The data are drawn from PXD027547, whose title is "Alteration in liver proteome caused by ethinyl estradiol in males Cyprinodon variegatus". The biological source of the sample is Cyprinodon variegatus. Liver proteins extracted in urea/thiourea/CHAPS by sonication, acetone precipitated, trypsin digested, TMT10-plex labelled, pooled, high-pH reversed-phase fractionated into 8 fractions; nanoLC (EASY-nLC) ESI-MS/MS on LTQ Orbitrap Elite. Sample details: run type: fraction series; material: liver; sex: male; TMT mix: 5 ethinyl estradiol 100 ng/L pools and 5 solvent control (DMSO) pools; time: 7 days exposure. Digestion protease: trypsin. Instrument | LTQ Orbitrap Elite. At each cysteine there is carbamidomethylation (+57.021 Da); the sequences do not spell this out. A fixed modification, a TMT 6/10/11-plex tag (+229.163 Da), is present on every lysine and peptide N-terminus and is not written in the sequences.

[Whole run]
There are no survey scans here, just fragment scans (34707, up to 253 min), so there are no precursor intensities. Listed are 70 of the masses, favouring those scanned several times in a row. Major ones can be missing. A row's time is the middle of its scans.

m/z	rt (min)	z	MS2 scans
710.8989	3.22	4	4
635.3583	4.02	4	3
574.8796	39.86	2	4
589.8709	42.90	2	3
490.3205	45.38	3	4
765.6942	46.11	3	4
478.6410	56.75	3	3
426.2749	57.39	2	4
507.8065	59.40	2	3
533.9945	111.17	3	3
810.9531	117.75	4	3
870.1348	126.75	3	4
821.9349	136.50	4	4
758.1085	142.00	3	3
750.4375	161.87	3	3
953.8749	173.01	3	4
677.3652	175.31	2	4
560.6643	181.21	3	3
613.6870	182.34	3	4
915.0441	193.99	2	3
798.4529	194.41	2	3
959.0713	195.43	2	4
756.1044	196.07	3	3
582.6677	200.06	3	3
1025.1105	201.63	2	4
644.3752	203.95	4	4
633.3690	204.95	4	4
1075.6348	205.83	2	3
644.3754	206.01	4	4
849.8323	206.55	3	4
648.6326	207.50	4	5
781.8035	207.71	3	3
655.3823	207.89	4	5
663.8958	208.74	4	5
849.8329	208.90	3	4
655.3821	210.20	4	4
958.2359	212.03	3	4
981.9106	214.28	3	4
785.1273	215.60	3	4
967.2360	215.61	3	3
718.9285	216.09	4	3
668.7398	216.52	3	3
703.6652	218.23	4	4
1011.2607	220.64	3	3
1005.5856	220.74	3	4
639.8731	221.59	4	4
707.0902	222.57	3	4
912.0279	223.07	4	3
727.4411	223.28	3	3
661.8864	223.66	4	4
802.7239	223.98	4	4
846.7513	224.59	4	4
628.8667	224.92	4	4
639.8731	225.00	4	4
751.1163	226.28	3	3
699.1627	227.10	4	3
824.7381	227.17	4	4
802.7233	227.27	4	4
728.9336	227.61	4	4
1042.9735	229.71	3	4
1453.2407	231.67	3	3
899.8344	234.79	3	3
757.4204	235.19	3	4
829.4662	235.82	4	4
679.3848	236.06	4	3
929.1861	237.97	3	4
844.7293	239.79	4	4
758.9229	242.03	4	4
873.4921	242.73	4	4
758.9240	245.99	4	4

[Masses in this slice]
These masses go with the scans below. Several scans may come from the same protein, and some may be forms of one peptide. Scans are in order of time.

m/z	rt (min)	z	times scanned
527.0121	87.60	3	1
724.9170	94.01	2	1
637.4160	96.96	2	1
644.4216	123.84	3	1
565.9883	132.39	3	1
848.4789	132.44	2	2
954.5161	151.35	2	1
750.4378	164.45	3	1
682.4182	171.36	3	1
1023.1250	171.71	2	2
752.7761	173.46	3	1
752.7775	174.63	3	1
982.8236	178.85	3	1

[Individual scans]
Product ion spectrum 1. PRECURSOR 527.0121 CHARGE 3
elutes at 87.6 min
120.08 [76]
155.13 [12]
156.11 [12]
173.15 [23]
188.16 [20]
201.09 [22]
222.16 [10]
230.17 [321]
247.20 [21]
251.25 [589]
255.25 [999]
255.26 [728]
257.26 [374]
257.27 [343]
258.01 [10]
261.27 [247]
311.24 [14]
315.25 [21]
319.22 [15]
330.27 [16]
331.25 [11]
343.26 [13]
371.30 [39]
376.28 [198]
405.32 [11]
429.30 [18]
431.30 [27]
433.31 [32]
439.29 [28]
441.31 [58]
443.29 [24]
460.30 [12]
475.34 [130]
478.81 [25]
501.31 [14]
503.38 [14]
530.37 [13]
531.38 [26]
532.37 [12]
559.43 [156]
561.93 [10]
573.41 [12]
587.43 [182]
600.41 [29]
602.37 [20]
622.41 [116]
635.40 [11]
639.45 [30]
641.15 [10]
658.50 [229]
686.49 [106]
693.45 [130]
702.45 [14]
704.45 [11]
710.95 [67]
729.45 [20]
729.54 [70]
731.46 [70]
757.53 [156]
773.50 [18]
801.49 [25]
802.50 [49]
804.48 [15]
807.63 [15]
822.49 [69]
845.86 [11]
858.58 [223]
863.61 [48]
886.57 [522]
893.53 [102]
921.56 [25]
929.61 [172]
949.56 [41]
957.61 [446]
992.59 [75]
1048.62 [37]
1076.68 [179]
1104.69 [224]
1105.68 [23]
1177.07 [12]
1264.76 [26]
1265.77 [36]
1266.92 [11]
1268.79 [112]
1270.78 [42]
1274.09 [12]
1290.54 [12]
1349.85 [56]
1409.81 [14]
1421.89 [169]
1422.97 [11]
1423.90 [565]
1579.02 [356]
Candidate peptides:
* KVAEAFVK (99%)
Assignments: {"imm(F)": 120.08, "tag ion": 230.17, "y1": 376.28, "y2": 475.34, "a1": 559.43, "b1": 587.43, "b7(2+)": 602.37, "y3": 622.41, "a2": 658.50, "b2": 686.49, "y4": 693.45, "a3": 729.54, "b3": 757.53, "y5-18": 804.48, "y5": 822.49, "a4": 858.58, "b4": 886.57, "y6": 893.53, "a5": 929.61, "b5": 957.61, "y7": 992.59, "b6": 1104.69, "prec": 1579.02}

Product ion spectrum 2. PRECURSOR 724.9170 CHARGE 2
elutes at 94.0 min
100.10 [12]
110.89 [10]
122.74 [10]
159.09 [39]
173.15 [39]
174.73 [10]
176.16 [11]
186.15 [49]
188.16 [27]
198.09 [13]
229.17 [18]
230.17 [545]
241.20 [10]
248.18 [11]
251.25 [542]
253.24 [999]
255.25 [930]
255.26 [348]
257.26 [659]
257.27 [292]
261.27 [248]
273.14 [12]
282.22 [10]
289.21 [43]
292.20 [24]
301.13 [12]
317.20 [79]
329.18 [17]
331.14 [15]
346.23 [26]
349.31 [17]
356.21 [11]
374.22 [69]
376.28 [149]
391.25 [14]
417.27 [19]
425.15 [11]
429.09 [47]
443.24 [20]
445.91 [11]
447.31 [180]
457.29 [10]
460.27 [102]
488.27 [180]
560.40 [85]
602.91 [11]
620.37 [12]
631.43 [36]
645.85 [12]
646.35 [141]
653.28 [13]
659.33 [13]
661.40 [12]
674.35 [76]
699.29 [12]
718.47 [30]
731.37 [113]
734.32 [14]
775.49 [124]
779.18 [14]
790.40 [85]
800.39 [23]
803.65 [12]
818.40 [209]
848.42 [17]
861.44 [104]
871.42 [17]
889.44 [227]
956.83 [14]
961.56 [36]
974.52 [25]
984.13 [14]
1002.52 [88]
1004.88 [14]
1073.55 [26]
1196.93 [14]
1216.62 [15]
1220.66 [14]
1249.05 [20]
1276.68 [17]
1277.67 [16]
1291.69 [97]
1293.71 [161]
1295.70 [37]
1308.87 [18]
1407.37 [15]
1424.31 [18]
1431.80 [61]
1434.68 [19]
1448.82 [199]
Candidate peptides:
* SGNWGSAIAK (99%)
Assignments: {"imm(W)": 159.09, "tag ion": 230.17, "a1": 289.21, "b1": 317.20, "internal GSAI": 329.18, "internal WGS": 331.14, "a2": 346.23, "b2-18": 356.21, "b2": 374.22, "y1": 376.28, "y2": 447.31, "a3": 460.27, "b3": 488.27, "y3": 560.40, "y4": 631.43, "a4": 646.35, "b4": 674.35, "y5": 718.47, "b5": 731.37, "y6": 775.49, "a6": 790.40, "b6-18": 800.39, "b6": 818.40, "a7": 861.44, "b7": 889.44, "y7": 961.56, "a8": 974.52, "b8": 1002.52, "b9": 1073.55, "prec": 1448.82}

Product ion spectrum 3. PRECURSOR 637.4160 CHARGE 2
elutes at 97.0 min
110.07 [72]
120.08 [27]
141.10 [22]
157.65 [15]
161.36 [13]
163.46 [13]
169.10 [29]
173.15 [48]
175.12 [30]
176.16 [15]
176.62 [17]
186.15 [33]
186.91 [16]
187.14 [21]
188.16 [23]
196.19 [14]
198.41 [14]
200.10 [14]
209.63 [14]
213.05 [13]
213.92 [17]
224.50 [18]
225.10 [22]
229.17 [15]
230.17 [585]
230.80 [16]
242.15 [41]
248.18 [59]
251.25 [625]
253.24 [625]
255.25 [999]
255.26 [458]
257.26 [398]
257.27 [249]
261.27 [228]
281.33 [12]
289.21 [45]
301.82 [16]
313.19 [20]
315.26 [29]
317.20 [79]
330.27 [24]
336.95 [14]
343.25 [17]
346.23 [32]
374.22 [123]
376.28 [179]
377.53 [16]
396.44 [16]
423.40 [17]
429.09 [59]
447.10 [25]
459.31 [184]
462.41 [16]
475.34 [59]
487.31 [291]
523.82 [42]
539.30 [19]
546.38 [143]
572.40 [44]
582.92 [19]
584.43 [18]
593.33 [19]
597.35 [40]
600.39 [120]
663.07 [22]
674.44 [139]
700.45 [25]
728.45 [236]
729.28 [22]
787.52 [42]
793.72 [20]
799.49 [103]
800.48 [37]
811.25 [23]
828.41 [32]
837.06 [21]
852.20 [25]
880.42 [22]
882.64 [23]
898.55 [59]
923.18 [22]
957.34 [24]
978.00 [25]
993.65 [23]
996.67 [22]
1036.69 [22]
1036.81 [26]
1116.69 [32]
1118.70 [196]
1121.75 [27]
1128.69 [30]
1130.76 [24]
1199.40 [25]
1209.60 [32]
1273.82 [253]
Candidate peptides:
* SGLIQAVK (99%)
Assignments: {"tag ion": 230.17, "a1": 289.21, "internal IQA": 313.19, "b1": 317.20, "a2": 346.23, "b2": 374.22, "y1": 376.28, "a3": 459.31, "y2": 475.34, "b3": 487.31, "y3": 546.38, "a4": 572.40, "b4": 600.39, "y4": 674.44, "a5": 700.45, "b5": 728.45, "y5": 787.52, "b6": 799.49, "b7": 898.55, "prec": 1273.82}

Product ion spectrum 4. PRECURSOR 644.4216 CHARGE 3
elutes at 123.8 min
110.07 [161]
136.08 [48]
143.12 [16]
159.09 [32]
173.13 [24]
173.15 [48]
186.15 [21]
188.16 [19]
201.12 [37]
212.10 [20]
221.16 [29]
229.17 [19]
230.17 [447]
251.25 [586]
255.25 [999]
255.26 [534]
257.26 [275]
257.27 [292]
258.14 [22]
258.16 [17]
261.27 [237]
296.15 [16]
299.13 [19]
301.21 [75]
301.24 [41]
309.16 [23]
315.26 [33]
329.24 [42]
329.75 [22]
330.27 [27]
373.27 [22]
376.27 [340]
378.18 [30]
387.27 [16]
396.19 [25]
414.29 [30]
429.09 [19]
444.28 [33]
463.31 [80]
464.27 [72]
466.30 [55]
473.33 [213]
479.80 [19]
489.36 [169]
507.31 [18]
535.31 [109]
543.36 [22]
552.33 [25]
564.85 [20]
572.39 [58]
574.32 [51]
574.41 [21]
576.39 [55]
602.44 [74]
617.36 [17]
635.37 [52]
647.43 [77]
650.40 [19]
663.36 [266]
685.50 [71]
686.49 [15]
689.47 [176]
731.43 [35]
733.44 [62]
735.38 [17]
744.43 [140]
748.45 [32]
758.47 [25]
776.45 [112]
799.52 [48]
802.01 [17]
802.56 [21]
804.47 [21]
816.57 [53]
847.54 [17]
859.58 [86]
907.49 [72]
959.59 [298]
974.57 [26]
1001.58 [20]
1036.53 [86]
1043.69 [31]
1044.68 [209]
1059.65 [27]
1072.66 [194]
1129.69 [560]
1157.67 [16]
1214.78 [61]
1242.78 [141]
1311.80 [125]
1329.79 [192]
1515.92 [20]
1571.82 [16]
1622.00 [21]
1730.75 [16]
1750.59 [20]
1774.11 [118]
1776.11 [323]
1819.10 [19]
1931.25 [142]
Candidate peptides:
* VKSDALGISLIK (99%)
Assignments: {"tag ion": 230.17, "internal GIS": 258.14, "a1": 301.24, "b1": 329.24, "y1": 376.27, "b3(2+)": 387.27, "y2": 489.36, "y3": 602.44, "b2": 686.49, "y4": 689.47, "y11(2+)": 802.01, "y5": 802.56, "y6": 859.58, "b5": 959.59, "y8": 1043.69, "a6": 1044.68, "b6": 1072.66, "b7": 1129.69, "a8": 1214.78, "b8": 1242.78, "b9-18": 1311.80, "b9": 1329.79, "prec": 1931.25}
Likely co-fragmented peptide: ALCAVYEHWVPK [z=3] - b2 414.29, y2 473.33, y3 572.39, b3 574.32, b5 744.43, y4 758.47, b6 907.49, b7 1036.53

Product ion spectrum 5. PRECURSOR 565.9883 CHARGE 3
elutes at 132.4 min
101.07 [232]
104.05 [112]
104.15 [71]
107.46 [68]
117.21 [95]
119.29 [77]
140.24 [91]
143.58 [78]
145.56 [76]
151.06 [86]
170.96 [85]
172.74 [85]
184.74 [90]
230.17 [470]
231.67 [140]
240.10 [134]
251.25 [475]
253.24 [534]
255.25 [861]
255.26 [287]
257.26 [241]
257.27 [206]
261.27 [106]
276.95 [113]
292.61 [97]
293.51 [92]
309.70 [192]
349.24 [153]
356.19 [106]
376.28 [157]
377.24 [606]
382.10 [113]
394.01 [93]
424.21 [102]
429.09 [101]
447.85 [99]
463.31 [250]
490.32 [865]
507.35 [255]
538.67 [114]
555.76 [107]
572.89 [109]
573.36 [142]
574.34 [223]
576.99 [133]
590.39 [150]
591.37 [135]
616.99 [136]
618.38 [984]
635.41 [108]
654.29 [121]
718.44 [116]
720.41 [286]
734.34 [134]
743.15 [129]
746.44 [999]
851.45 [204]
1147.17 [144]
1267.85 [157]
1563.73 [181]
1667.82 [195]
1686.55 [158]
Candidate peptides:
* FLQQVMEQSK (99%)
Assignments: {"imm(Q)": 101.07, "imm(M)": 104.05, "tag ion": 230.17, "a1": 349.24, "y1": 376.28, "b1": 377.24, "y2": 463.31, "b2": 490.32, "y3-18": 573.36, "y3-17": 574.34, "a3": 590.39, "y3": 591.37, "b3": 618.38, "a4": 718.44, "y4": 720.41, "b4": 746.44, "y5": 851.45}

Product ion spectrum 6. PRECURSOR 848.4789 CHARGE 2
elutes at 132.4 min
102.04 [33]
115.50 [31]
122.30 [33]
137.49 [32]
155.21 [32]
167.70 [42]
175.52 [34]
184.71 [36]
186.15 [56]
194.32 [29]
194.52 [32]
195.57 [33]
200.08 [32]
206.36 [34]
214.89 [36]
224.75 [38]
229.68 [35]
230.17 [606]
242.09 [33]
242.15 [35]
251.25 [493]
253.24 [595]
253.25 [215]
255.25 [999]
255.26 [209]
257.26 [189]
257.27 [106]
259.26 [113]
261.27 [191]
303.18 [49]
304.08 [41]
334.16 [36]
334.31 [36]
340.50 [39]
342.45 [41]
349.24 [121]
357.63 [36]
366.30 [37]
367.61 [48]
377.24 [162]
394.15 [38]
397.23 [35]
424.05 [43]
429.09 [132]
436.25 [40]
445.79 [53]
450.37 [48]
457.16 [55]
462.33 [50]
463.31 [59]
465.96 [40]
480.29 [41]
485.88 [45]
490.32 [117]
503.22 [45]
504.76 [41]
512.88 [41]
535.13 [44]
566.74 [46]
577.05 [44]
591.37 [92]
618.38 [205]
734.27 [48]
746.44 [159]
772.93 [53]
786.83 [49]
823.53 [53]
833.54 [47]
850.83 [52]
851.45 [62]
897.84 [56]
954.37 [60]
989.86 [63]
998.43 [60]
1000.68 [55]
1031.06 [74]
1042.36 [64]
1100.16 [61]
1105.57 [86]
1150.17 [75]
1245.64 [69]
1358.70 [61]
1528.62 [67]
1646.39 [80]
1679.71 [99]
The same neutral mass as scan 5, in a different charge state and at about the same time. The peaks in common include scan 5's b1, b2, b3, b4, y2, y3 and y5.
Candidate peptides:
* FLQQVMEQSK (90%)
Assignments: {"tag ion": 230.17, "a1": 349.24, "b1": 377.24, "a2": 462.33, "y2": 463.31, "b2": 490.32, "y3": 591.37, "b3": 618.38, "b4": 746.44, "y5": 851.45}

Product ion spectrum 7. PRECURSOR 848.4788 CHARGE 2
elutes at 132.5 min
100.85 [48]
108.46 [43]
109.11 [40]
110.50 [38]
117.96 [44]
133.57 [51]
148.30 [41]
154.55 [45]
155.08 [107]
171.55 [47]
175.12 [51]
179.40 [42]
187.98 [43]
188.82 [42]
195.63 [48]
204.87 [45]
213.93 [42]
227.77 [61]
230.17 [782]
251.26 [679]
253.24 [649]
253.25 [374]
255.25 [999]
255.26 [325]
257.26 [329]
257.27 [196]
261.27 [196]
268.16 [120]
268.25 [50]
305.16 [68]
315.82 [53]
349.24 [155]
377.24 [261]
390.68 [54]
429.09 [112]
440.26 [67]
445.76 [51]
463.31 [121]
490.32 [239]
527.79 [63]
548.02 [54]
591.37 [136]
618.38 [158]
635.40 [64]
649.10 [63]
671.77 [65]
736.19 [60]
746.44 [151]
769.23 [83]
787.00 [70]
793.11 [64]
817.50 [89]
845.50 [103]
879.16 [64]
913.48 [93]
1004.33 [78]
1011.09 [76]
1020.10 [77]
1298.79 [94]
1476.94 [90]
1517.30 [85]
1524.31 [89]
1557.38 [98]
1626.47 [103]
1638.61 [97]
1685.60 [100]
The same neutral mass as scan 5, at another charge and at about the same time. The peaks in common include that scan's b1, b2, b3, b4, y2 and y3.
Candidate peptides:
* FLQQVMEQSK (90%)
Assignments: {"tag ion": 230.17, "a1": 349.24, "b1": 377.24, "y2": 463.31, "b2": 490.32, "y3": 591.37, "b3": 618.38, "b4": 746.44, "b5": 845.50}

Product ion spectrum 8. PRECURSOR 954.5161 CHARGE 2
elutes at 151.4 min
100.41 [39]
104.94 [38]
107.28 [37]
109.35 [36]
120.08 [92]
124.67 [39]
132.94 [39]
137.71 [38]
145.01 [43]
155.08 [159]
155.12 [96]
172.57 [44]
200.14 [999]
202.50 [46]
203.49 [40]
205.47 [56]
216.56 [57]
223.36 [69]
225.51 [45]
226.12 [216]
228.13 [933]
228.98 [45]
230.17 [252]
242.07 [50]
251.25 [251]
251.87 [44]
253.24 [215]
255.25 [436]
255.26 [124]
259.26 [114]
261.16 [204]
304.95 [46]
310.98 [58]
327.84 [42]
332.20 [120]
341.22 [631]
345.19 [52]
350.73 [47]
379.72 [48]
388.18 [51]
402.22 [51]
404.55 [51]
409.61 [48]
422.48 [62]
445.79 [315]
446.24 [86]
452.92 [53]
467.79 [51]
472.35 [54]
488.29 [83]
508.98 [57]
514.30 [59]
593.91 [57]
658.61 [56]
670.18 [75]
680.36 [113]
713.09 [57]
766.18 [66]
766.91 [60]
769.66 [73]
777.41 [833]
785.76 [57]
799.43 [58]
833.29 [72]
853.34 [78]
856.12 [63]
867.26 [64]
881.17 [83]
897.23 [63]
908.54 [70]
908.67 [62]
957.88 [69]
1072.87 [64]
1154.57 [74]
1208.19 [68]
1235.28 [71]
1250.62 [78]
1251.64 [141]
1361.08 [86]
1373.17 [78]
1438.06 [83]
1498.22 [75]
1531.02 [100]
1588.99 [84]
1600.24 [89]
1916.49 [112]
Candidate peptides: none found

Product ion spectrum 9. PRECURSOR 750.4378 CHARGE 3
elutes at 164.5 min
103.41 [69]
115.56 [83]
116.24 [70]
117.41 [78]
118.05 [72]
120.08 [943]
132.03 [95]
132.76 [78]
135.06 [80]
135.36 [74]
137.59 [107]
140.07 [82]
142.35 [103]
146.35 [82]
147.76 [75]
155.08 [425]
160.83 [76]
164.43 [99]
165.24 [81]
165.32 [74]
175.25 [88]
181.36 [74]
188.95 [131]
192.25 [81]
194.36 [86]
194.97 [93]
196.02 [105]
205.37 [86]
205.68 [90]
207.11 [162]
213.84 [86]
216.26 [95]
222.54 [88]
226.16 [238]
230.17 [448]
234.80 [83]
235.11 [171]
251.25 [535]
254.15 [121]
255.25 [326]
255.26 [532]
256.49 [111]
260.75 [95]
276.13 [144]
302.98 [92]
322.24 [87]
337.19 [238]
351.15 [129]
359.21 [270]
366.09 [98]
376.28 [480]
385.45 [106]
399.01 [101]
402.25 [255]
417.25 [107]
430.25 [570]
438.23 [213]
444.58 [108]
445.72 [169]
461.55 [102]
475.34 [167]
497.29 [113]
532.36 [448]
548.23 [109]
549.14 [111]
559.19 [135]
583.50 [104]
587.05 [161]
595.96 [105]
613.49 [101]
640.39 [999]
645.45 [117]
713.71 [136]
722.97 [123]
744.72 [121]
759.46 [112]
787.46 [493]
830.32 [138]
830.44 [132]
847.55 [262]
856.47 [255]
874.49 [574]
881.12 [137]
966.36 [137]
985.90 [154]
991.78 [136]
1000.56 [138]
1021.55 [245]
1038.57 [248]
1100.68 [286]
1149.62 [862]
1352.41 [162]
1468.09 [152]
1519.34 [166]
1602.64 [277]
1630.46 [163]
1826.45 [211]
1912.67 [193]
Candidate peptides:
* EAPLFSFQPGVTTLGVK (99%)
Assignments: {"imm(F)": 120.08, "tag ion": 230.17, "internal PGV": 254.15, "b1": 359.21, "y1": 376.28, "a2": 402.25, "b2": 430.25, "y2": 475.34, "y3": 532.36, "b4": 640.39, "y4": 645.45, "a5": 759.46, "b5": 787.46, "y6": 847.55, "b6-18": 856.47, "b6": 874.49, "b7": 1021.55, "y9": 1100.68, "b8": 1149.62}

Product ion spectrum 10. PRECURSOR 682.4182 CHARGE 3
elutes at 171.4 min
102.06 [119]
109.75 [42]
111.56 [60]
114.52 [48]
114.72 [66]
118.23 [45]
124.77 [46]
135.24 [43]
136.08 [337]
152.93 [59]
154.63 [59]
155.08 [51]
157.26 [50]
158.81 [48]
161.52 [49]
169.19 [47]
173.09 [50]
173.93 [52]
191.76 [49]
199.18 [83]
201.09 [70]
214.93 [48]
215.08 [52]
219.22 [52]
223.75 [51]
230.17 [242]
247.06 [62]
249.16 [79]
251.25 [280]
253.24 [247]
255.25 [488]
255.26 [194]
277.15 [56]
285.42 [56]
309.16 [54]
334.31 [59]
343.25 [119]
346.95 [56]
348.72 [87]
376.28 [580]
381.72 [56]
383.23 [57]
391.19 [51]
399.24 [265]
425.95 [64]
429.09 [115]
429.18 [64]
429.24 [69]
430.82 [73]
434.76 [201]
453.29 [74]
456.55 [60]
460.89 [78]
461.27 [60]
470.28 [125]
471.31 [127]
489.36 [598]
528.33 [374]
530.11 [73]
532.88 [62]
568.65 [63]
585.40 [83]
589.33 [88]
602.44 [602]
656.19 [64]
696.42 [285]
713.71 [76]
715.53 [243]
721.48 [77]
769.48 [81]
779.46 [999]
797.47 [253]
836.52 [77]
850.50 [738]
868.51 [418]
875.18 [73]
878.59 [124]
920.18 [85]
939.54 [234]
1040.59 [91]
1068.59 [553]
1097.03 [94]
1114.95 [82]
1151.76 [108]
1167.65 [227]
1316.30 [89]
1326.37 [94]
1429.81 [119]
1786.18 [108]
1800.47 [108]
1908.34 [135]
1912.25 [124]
Candidate peptides:
* LQGPATAAEVYLILK (99%)
Assignments: {"imm(E)": 102.06, "imm(Y)": 136.08, "internal GP": 155.08, "internal AT": 173.09, "internal AE": 201.09, "tag ion": 230.17, "internal YL-28": 249.16, "internal YL": 277.15, "b1": 343.25, "y1": 376.28, "b2": 471.31, "y2": 489.36, "b3": 528.33, "y3": 602.44, "b5": 696.42, "y4": 715.53, "a6": 769.48, "b6-18": 779.46, "b6": 797.47, "b7-18": 850.50, "b7": 868.51, "y5": 878.59, "b8": 939.54, "a9": 1040.59, "b9": 1068.59, "b10": 1167.65}

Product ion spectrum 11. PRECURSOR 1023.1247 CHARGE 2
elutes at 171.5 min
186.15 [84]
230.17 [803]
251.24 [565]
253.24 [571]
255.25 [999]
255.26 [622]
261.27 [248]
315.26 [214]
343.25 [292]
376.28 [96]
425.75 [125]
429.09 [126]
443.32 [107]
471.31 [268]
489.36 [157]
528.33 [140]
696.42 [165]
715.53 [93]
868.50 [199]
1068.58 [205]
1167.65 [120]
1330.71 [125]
The same neutral mass as scan 10, in a different charge state and at about the same time. Recurring here: scan 10's b3, b5, b7, b9, b10, y1, y2 and y4.
Candidate peptides:
* LQGPATAAEVYLILK (99%)
Assignments: {"tag ion": 230.17, "a1": 315.26, "b1": 343.25, "y1": 376.28, "a2": 443.32, "b2": 471.31, "y2": 489.36, "b3": 528.33, "b5": 696.42, "y4": 715.53, "b7": 868.50, "b9": 1068.58, "b10": 1167.65, "b11": 1330.71}

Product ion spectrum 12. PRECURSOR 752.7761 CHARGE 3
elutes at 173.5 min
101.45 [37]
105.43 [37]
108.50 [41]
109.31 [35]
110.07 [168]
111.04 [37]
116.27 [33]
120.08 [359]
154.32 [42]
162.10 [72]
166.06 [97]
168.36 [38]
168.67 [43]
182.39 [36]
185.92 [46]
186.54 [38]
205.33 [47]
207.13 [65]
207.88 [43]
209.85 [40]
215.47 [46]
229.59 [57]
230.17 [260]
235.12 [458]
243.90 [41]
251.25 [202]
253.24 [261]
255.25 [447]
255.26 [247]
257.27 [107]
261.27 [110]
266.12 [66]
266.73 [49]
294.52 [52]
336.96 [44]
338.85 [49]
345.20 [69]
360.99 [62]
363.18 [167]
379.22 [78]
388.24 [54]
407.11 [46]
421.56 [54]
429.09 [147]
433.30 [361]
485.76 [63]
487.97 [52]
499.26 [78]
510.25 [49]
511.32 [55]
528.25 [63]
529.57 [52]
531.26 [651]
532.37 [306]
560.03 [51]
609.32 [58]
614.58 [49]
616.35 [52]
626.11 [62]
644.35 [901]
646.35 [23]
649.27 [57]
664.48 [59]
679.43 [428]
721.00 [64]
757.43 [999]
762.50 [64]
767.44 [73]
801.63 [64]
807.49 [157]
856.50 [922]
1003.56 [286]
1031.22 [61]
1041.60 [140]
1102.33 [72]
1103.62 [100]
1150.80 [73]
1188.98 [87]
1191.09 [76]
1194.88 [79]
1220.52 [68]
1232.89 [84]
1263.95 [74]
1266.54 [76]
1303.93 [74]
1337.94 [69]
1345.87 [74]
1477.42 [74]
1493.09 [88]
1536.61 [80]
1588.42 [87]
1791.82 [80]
Candidate peptides:
* DADILVFVIPHQFVGK (99%)
Assignments: {"imm(H)": 110.07, "imm(F)": 120.08, "internal PH-28": 207.13, "tag ion": 230.17, "internal PH": 235.12, "internal HQ": 266.12, "b1": 345.20, "internal PHQ": 363.18, "a2": 388.24, "y2": 433.30, "internal PHQF": 510.25, "b3": 531.26, "y3": 532.37, "internal PHQFV": 609.32, "a4": 616.35, "b4": 644.35, "y4": 679.43, "b5": 757.43, "y5": 807.49, "b6": 856.50, "b7": 1003.56, "y7": 1041.60}

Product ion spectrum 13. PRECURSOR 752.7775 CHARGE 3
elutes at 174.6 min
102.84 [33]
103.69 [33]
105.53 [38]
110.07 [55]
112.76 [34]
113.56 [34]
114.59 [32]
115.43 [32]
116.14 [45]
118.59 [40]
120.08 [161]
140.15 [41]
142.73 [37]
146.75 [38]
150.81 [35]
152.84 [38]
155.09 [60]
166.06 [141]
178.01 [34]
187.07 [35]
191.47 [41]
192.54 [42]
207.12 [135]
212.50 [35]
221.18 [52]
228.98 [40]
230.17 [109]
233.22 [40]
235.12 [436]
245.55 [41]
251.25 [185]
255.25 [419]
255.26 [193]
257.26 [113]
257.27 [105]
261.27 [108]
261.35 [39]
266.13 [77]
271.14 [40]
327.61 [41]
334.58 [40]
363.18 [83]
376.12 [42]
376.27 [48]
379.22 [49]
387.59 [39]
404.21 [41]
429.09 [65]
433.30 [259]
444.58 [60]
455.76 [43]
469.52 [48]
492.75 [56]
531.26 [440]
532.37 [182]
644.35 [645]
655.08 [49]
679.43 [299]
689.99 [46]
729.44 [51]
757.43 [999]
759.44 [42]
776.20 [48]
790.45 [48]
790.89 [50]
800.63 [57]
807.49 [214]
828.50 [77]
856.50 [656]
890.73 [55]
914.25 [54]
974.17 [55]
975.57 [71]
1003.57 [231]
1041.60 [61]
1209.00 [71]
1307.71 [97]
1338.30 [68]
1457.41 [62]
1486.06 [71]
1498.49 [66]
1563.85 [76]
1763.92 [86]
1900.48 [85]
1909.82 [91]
The same precursor as scan 12. Shared peaks include that scan's b5, b6, b7, y2, y3, y4, y5 and y7.
Candidate peptides:
* DADILVFVIPHQFVGK (99%)
Assignments: {"imm(H)": 110.07, "imm(F)": 120.08, "internal AD": 187.07, "internal PH-28": 207.12, "tag ion": 230.17, "internal PH": 235.12, "internal HQ": 266.13, "internal PHQ": 363.18, "y1": 376.27, "y2": 433.30, "b3": 531.26, "y3": 532.37, "b4": 644.35, "y4": 679.43, "a5": 729.44, "b5": 757.43, "y5": 807.49, "a6": 828.50, "b6": 856.50, "a7": 975.57, "b7": 1003.57, "y7": 1041.60}

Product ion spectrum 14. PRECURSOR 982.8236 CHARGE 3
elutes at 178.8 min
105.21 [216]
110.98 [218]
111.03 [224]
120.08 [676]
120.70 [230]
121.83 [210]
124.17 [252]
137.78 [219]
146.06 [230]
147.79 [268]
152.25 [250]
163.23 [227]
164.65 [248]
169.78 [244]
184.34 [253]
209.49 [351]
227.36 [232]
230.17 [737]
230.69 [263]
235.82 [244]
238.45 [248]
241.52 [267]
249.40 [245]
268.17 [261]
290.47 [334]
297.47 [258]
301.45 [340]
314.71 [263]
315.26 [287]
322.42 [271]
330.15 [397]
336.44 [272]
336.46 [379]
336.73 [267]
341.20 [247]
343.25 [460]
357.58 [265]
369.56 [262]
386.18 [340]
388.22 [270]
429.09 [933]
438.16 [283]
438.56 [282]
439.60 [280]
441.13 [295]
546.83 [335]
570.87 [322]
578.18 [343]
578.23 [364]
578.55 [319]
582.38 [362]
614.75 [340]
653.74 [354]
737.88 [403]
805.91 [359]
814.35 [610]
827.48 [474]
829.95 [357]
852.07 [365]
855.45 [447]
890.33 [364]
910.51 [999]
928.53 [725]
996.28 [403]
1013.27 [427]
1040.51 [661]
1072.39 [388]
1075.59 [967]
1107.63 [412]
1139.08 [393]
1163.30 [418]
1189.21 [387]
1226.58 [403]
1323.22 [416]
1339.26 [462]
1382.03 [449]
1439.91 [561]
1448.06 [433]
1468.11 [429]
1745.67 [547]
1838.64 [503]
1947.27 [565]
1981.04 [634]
Candidate peptides:
* VGPVSSATFLESCGVADLITTCYGGR (90%)
Assignments: {"imm(F)": 120.08, "tag ion": 230.17, "b4": 582.38, "y7": 814.35, "b7": 827.48, "b8-18": 910.51, "b8": 928.53, "y9": 1040.51, "b9": 1075.59, "y11": 1226.58}

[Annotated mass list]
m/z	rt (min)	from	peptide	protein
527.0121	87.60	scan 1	KVAEAFVK	Glycerol-3-phosphate dehydrogenase [NAD(+)] (A0A3Q2EBD1)
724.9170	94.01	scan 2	SGNWGSAIAK	Glycerol-3-phosphate dehydrogenase [NAD(+)] (A0A3Q2EBD1)
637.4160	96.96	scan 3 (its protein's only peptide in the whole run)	SGLIQAVK	Oligoribonuclease, mitochondrial (A0A3Q2FTA0) (rests on one peptide)
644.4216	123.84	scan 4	VKSDALGISLIK	Glycerol-3-phosphate dehydrogenase [NAD(+)] (A0A3Q2EBD1)
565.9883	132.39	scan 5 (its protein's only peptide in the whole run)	FLQQVMEQSK	Antifreeze protein type IV (A0A3Q2EI03) (rests on one peptide)
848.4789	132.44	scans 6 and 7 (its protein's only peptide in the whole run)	FLQQVMEQSK	Antifreeze protein type IV (A0A3Q2EI03) (rests on one peptide)
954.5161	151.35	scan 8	unknown	-
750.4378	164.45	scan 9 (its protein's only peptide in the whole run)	EAPLFSFQPGVTTLGVK	Bactericidal permeability-increasing protein (A0A3Q2DMG4) (rests on one peptide)
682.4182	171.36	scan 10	LQGPATAAEVYLILK	Glycerol-3-phosphate dehydrogenase [NAD(+)] (A0A3Q2EBD1)
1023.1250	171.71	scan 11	LQGPATAAEVYLILK	Glycerol-3-phosphate dehydrogenase [NAD(+)] (A0A3Q2EBD1)
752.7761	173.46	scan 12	DADILVFVIPHQFVGK	Glycerol-3-phosphate dehydrogenase [NAD(+)] (A0A3Q2EBD1)
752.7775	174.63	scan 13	DADILVFVIPHQFVGK	Glycerol-3-phosphate dehydrogenase [NAD(+)] (A0A3Q2EBD1)
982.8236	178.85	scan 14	VGPVSSATFLESCGVADLITTCYGGR	Glycerol-3-phosphate dehydrogenase [NAD(+)] (A0A3Q2EBD1)

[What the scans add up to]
- Scans 1, 2, 4, 10, 11, 12, 13 and 14: 6 peptides of Glycerol-3-phosphate dehydrogenase [NAD(+)] (A0A3Q2EBD1). These scans cover residues 12-21, 86-101, 110-121, 246-271, 274-281 and 299-313 of its 351 residues.